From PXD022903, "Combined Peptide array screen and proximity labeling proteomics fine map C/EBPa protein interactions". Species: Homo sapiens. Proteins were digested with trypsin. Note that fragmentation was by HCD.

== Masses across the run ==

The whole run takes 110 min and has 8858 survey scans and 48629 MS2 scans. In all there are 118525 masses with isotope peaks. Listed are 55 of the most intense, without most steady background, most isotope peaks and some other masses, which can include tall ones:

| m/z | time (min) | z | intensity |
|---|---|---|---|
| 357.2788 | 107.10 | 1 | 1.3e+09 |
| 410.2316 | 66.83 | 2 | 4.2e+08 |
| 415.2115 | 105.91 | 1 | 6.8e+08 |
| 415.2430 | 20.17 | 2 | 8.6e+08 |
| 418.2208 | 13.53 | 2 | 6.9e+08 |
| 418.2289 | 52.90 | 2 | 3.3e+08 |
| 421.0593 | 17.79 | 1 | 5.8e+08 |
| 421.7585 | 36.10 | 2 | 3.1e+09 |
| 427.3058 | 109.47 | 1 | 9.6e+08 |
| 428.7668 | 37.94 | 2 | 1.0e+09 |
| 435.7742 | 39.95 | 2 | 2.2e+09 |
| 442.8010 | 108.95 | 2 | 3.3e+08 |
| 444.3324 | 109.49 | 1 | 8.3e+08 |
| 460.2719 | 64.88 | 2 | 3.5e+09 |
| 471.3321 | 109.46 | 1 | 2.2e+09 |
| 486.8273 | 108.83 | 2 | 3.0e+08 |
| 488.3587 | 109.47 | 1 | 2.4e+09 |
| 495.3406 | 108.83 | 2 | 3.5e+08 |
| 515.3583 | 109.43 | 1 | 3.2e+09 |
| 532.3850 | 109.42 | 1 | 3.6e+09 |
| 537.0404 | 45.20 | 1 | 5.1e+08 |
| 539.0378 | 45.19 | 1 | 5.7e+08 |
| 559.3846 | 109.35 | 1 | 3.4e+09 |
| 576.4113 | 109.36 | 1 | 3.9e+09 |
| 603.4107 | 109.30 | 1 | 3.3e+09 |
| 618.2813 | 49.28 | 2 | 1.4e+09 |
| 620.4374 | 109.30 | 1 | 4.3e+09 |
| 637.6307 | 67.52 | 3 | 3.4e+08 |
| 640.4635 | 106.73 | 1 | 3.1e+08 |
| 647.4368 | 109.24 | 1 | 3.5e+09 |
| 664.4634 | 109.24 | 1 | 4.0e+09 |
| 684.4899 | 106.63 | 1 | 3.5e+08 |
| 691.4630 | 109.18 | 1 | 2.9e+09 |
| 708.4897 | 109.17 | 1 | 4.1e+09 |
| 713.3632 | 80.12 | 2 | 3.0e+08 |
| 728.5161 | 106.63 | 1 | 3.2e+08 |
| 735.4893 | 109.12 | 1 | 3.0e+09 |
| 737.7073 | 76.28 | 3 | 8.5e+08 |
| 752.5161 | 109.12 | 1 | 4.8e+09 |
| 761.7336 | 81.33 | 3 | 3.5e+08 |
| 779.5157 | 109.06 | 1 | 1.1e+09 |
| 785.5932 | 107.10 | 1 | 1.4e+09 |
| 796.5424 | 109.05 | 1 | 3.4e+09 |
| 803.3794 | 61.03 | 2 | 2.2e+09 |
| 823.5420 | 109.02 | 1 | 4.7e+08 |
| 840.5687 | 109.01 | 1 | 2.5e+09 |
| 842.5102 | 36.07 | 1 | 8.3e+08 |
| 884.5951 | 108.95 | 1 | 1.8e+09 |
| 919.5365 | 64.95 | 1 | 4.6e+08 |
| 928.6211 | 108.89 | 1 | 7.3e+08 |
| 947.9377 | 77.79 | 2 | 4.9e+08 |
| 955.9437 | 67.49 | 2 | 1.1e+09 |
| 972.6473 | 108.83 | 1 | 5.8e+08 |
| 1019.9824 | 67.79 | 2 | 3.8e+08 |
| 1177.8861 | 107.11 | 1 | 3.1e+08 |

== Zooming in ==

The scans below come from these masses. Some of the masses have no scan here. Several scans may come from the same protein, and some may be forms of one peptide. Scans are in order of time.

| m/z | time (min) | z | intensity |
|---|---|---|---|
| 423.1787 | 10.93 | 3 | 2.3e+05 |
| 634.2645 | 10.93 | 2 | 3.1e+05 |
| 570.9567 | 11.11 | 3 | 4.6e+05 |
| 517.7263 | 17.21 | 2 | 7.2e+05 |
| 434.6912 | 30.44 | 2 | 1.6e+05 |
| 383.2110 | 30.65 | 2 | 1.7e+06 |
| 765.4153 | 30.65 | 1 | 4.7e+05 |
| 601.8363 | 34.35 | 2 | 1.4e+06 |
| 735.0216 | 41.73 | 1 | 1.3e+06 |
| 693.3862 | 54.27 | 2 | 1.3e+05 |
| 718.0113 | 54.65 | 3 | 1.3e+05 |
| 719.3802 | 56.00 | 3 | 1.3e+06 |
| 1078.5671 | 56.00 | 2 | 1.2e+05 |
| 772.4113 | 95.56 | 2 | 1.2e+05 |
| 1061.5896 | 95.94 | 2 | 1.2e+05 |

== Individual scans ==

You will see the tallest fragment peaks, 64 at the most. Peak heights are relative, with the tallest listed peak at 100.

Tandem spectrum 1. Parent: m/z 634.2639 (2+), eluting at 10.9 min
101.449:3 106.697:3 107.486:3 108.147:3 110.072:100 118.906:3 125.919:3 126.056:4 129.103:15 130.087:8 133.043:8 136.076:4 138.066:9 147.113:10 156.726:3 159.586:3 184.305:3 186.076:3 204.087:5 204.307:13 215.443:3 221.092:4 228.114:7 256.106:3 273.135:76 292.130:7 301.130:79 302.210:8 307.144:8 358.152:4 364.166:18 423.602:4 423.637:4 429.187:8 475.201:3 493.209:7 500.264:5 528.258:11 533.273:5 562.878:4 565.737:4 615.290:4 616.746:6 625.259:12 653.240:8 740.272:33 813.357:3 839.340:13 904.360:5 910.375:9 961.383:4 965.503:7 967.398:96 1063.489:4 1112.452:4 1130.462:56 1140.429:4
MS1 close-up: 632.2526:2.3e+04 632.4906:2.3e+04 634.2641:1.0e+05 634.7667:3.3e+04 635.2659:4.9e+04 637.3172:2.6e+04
Fragment annotation:
110.072,imm. H
129.103,y1-H2O
130.087,y1-NH3
133.043,imm. C(cam)
136.076,imm. Y
147.113,y1
221.092,int YG
273.135,a2
292.130,int YGA
301.130,b2
307.144,y2
358.152,b3
364.166,y3
429.187,b4
475.201,y4-H2O
493.209,y4
500.264,a5
528.258,b5
565.737,y10^2
615.290,b6
625.259,precursor-H2O^2
653.240,y5
740.272,y6
839.340,y7
904.360,b8
910.375,y8
961.383,b9
967.398,y9
1112.452,y10-H2O
1130.462,y10
Candidate sequences:
- HYGAVSC(cam)EGC(cam)K (very strong)
Source protein: Nuclear receptor subfamily 2 group C member 2 (NR2C2, P49116)

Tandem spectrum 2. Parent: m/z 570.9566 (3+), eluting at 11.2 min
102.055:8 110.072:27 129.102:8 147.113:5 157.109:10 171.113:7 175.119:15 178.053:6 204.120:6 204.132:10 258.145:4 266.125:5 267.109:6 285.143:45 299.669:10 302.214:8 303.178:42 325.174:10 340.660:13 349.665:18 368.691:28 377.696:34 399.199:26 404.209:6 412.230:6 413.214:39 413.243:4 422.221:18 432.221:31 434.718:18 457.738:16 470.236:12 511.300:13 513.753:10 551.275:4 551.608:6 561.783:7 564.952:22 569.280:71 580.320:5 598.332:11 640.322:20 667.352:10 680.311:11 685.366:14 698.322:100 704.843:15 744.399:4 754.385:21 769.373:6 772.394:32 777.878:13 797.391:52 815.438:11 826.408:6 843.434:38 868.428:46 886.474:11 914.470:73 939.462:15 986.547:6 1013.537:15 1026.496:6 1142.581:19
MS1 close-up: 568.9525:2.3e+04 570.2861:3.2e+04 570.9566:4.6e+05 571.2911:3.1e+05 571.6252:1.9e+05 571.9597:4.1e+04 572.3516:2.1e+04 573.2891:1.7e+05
Fragment annotation:
102.055,imm. E
110.072,imm. H
157.109,y1-H2O
171.113,int AV
175.119,y1
258.145,int ASV
267.109,int EH
285.143,y4^2
299.669,b6^2
303.178,y2
340.660,y5-H2O^2
349.665,y5^2
377.696,b8-H2O^2
399.199,y6^2
412.230,b4
413.214,b9-H2O^2
422.221,b9^2
432.221,y3
434.718,y7^2
457.738,b10^2
470.236,y8^2
511.300,b5
513.753,y9^2
551.275,y4-H2O
564.952,precursor-H2O^3
569.280,y4
580.320,b6-H2O
598.332,b6
640.322,b13^2
667.352,b7-H2O
680.311,y5-H2O
685.366,b7
698.322,y5
704.843,b14^2
744.399,a8
754.385,b8-H2O
769.373,y15-NH3^2
772.394,b8
777.878,y15^2
797.391,y6
815.438,a9
826.408,b9-NH3
843.434,b9
868.428,y7
886.474,a10
914.470,b10
939.462,y8
1013.537,b11
1026.496,y9
1142.581,b12
Candidate sequences:
- RPASVSSSAAVEHEQR (very strong)
Source protein: Interferon regulatory factor 2-binding protein 2 (IRF2BP2, Q7Z5L9)

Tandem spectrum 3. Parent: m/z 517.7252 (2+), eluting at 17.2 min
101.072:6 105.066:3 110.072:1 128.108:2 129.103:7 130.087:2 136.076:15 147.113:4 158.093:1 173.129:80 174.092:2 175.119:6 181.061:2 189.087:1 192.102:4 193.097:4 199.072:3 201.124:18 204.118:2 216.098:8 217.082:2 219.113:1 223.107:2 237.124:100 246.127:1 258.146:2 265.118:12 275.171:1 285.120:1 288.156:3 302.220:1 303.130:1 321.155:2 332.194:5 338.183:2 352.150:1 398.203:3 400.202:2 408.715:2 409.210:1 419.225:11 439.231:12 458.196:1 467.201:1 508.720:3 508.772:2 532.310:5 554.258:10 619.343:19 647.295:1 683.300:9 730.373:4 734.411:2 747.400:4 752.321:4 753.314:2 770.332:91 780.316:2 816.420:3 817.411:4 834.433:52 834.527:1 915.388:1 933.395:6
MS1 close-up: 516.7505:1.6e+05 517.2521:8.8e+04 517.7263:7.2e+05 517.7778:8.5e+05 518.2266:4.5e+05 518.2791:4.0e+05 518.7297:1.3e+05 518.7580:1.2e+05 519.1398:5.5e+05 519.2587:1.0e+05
Fragment annotation:
136.076,imm. Y
158.093,y1-NH3
175.119,y1
189.087,int SE-CO
199.072,int SE-H2O
217.082,int SE
237.124,a2
265.118,b2
321.155,y2-NH3
338.183,y2
352.150,b3
439.231,y3
458.196,y7-H2O^2
467.201,y7^2
508.720,precursor-H2O^2
554.258,y4
683.300,y5
752.321,y6-H2O
770.332,y6
915.388,y7-H2O
933.395,y7
Candidate sequences:
- TYSEDTYR (very strong)
Source protein: Nuclear receptor subfamily 2 group C member 2 (NR2C2, P49116)
Probably co-isolated: SISQSISGQK (2+), giving y1 147.113, b2 201.124, y2 275.171, b3 288.156, y3 332.194, y4 419.225, y5 532.310, y6 619.343, y7 747.400, y8 834.433

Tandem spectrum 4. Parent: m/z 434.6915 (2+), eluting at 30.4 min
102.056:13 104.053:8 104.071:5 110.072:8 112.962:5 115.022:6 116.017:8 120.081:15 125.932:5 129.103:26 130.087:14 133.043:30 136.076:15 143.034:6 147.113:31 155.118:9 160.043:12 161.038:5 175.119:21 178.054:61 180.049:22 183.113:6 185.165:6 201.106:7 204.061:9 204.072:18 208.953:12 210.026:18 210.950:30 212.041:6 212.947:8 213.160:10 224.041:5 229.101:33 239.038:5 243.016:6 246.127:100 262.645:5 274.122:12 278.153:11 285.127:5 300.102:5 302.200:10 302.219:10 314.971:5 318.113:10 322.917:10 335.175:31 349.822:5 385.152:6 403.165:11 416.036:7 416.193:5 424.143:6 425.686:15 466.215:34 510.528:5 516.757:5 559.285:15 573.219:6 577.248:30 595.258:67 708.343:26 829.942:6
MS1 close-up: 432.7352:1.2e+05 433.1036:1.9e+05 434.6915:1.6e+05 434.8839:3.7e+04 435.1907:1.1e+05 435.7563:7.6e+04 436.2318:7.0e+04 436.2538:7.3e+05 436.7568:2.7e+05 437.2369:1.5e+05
Fragment annotation:
102.056,imm. E
104.053,imm. M
129.103,y1-H2O
130.087,y1-NH3
133.043,a1
147.113,y1
246.127,a2
274.122,b2
278.153,y2
300.102,int EMG-H2O
318.113,int EMG
335.175,y3
385.152,b3-H2O
403.165,b3
425.686,precursor-H2O^2
466.215,y4
573.219,b5-H2O
577.248,y5-H2O
595.258,y5
708.343,y6
Candidate sequences:
- C(cam)LEMGMK (very strong)
Source protein: Nuclear receptor subfamily 2 group C member 2 (NR2C2, P49116)

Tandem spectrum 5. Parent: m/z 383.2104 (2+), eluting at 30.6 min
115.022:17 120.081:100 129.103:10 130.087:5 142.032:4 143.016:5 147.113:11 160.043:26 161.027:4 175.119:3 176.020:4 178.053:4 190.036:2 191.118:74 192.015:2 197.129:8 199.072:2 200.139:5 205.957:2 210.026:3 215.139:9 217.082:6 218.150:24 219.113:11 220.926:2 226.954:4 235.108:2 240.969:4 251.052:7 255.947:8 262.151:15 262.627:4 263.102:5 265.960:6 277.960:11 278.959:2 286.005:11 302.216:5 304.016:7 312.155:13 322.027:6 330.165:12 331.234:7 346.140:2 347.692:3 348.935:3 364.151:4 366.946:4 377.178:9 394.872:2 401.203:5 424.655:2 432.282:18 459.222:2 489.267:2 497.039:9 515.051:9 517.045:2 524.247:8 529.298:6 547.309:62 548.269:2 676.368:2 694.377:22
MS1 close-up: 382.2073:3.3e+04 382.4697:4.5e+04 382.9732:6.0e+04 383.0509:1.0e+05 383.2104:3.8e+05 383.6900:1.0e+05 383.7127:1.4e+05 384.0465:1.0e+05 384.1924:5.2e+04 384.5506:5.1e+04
Fragment annotation:
120.081,imm. F
129.103,y1-H2O
130.087,y1-NH3
147.113,y1
191.118,a2
197.129,int TL-H2O
199.072,int DT-H2O
200.139,y2-H2O
215.139,int TL
217.082,int DT
218.150,y2
219.113,b2
235.108,int FD-CO
263.102,int FD
312.155,int DTL-H2O
330.165,int DTL
331.234,y3
346.140,int FDT-H2O
347.692,y6^2
364.151,int FDT
401.203,int DTLA
432.282,y4
529.298,y5-H2O
547.309,y5
548.269,b5
676.368,y6-H2O
694.377,y6
Candidate sequences:
- AFDTLAK (very strong)
Source protein: Nuclear receptor subfamily 2 group C member 2 (NR2C2, P49116) (or a close relative)

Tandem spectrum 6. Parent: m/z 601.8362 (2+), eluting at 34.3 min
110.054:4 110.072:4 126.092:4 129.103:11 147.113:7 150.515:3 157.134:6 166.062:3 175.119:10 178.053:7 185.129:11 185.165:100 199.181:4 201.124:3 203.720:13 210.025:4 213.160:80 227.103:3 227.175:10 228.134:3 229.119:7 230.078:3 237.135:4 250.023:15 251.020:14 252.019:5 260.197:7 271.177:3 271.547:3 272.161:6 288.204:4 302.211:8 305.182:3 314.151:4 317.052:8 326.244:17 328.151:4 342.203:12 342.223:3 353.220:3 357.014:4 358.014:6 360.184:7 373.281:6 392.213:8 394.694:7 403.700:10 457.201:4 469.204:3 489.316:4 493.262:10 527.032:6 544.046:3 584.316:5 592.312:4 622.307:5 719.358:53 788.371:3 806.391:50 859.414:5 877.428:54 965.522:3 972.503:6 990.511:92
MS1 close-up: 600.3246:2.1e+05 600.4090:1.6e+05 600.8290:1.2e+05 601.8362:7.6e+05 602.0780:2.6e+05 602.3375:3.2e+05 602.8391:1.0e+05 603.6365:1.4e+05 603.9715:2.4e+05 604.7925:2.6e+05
Fragment annotation:
129.103,y1-H2O
147.113,y1
157.134,int LA-CO
185.129,int LA
185.165,a2
199.181,int IL-CO
201.124,y2-NH3
213.160,b2
227.103,int PE
227.175,int IL
272.161,int LAS
305.182,y3
326.244,b3
328.151,int PET
360.184,y7^2
392.213,y4
394.694,y8-H2O^2
403.700,y8^2
493.262,y5
622.307,y6
719.358,y7
806.391,y8
859.414,y9-H2O
877.428,y9
972.503,y10-H2O
990.511,y10
Candidate sequences:
- VILASPETSSAK (very strong)
Source protein: Nuclear receptor subfamily 2 group C member 2 (NR2C2, P49116)

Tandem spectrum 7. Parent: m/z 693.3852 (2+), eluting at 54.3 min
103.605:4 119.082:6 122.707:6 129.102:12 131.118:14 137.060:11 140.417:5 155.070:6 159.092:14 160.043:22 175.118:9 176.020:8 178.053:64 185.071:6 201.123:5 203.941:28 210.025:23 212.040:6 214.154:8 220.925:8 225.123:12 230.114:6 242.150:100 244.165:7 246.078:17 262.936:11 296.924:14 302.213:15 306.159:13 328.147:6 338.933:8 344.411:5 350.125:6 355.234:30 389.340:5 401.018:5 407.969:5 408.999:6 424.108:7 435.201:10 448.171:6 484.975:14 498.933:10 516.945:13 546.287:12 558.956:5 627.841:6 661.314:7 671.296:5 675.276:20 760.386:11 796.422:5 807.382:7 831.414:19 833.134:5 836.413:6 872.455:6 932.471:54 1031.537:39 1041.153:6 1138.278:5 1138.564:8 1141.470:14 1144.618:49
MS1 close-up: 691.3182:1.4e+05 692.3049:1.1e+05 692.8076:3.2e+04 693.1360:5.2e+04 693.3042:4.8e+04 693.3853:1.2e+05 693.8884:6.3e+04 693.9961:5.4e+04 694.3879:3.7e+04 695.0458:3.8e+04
Fragment annotation:
129.102,y1-H2O
201.123,int VT
214.154,a2
225.123,b2-NH3
242.150,b2
244.165,y2
355.234,b3
546.287,y6
627.841,y13-H2O^2
661.314,y7
760.386,y8
831.414,y9
932.471,y10
1031.537,y11
1144.618,y12
Candidate sequences:
- IQIVTAVDASGSPK (very strong)
Source protein: Nuclear receptor subfamily 2 group C member 2 (NR2C2, P49116)

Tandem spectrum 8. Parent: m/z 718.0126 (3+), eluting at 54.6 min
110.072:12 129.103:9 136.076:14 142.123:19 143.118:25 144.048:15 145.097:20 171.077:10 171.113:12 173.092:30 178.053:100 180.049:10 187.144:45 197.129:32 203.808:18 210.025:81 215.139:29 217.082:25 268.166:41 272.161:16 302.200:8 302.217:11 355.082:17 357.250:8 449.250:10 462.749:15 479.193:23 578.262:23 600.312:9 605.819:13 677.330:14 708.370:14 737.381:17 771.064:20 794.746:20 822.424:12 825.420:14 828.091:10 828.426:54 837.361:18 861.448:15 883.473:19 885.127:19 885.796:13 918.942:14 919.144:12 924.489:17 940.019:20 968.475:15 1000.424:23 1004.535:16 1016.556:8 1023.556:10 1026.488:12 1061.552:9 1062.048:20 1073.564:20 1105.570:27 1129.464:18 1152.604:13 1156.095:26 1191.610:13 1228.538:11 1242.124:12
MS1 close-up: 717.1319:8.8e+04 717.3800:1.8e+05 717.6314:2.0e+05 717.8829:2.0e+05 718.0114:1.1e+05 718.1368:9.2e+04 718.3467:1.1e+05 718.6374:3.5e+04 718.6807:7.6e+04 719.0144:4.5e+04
Fragment annotation:
129.103,y1-H2O
136.076,imm. Y
217.082,b2
462.749,b8^2
479.193,y4
578.262,y5
600.312,b5
677.330,y6
825.420,b7
837.361,y7
918.942,y15^2
924.489,b8
968.475,y16^2
1000.424,y8
1023.556,b9
1129.464,y9
1152.604,b10
1228.538,y10
Candidate sequences:
- TDVQRPQVVEYC(cam)VVC(cam)GDK (very strong)
Source protein: Nuclear receptor subfamily 2 group C member 2 (NR2C2, P49116)

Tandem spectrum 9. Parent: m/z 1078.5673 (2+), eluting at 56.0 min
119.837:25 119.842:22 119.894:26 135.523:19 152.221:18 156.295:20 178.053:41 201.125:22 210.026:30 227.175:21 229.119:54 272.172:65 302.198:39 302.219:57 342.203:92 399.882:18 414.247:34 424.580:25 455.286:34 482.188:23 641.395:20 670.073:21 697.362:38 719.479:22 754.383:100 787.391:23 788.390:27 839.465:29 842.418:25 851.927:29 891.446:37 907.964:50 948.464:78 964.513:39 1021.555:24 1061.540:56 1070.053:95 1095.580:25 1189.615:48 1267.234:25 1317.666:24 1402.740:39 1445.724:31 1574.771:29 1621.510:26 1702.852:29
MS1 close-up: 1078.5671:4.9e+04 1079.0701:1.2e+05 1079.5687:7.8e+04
Fragment annotation:
201.125,a2
227.175,int IL
229.119,b2
272.172,y2
342.203,b3
414.247,y4
455.286,b4
697.362,y7
754.383,y8
787.391,y15^2
839.465,b7
842.418,y16-H2O^2
891.446,y9
907.964,y17^2
948.464,y10
964.513,y18^2
1061.540,y11
1070.053,precursor-NH3^2
1095.580,b9
1189.615,y12
1317.666,y13
1402.740,b12
1445.724,y14
Candidate sequences:
- DILLQQQQQLGHGGPEAAPR (very strong)
Source protein: Interferon regulatory factor 2-binding protein 2 (IRF2BP2, Q7Z5L9)

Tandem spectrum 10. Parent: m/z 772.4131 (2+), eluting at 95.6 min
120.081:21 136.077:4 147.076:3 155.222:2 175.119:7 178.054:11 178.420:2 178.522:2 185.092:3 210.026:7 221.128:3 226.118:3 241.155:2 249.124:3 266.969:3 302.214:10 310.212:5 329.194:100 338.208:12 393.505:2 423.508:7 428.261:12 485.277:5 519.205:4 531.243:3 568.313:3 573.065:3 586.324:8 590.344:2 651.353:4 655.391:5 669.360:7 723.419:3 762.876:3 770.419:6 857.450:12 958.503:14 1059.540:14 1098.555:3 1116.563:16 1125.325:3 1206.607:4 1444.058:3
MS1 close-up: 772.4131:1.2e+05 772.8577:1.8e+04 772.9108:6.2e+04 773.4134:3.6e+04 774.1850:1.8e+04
Fragment annotation:
120.081,imm. F
175.119,y1
221.128,int FT-CO
249.124,int FT
310.212,a3
329.194,y3
338.208,b3
428.261,y4
485.277,b4
568.313,b5-H2O
586.324,b5
651.353,y12-H2O^2
655.391,y6
669.360,b6-H2O
770.419,y7
857.450,y8
958.503,y9
1059.540,y10
1098.555,b10-H2O
1116.563,b10
1206.607,y11
Candidate sequences:
- (pyro)-QLIFTTSDNLVPGR (very strong)
Source protein: Nuclear receptor subfamily 2 group C member 2 (NR2C2, P49116)

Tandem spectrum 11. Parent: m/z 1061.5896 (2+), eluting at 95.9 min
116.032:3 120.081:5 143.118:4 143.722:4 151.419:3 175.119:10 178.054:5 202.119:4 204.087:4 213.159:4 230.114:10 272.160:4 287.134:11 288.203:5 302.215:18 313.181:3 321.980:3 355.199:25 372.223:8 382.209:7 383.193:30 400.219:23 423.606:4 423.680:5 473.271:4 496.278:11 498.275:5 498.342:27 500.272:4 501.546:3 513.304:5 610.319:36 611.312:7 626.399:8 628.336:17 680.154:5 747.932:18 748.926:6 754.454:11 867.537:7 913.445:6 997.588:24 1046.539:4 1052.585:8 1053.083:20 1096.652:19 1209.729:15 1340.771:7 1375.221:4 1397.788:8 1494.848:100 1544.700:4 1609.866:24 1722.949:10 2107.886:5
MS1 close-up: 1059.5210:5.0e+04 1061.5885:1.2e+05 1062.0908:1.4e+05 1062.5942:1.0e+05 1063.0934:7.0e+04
Fragment annotation:
175.119,y1
202.119,a2
213.159,int LV
230.114,b2
272.160,int TGL
287.134,b3
288.203,y2
372.223,a4
382.209,b4-H2O
383.193,b4-NH3
400.219,b4
496.278,b5-NH3
498.342,y4
513.304,b5
610.319,b6-H2O
611.312,b6-NH3
626.399,y5
628.336,b6
747.932,y13^2
754.454,y6
867.537,y7
1052.585,precursor-H2O^2
1053.083,precursor-NH3^2
1340.771,y11
1397.788,y12
1494.848,y13
1609.866,y14
1722.949,y15
Candidate sequences:
- QTGLLDPGM(ox)LVNIQQPLIR (very strong)
Source protein: Nuclear receptor subfamily 2 group C member 2 (NR2C2, P49116)

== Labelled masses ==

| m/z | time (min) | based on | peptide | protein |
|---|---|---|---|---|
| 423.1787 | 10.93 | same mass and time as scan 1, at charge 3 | HYGAVSC(cam)EGC(cam)K | NR2C2 |
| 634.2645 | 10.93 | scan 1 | HYGAVSC(cam)EGC(cam)K | NR2C2 |
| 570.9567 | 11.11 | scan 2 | RPASVSSSAAVEHEQR | IRF2BP2 |
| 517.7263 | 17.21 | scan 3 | TYSEDTYR | NR2C2 |
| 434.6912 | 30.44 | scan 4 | C(cam)LEMGMK | NR2C2 |
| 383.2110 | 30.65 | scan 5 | AFDTLAK | NR2C2 (or a close relative) |
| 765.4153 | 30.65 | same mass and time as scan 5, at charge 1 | AFDTLAK | NR2C2 (or a close relative) |
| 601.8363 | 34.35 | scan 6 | VILASPETSSAK | NR2C2 |
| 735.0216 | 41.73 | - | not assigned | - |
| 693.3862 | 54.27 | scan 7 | IQIVTAVDASGSPK | NR2C2 |
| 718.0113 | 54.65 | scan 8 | TDVQRPQVVEYC(cam)VVC(cam)GDK | NR2C2 |
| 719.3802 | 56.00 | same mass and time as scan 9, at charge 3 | DILLQQQQQLGHGGPEAAPR | IRF2BP2 |
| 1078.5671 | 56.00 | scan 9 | DILLQQQQQLGHGGPEAAPR | IRF2BP2 |
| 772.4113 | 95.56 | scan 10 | (pyro)-QLIFTTSDNLVPGR | NR2C2 |
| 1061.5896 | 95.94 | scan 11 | QTGLLDPGM(ox)LVNIQQPLIR | NR2C2 |

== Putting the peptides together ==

- Scans 1, 3, 4, 5, 6, 7, 8, 10 and 11: 9 peptides of Nuclear receptor subfamily 2 group C member 2 (NR2C2, P49116). These scans cover residues 35-48, 64-89, 106-123, 128-138, 177-183, 236-254, 312-318 and 532-539 of its 596 residues. 1 of the peptides could also come from a close relative.
- Scans 2 and 9: 2 peptides of Interferon regulatory factor 2-binding protein 2 (IRF2BP2, Q7Z5L9). These scans cover residues 90-109 and 237-252 of its 587 residues.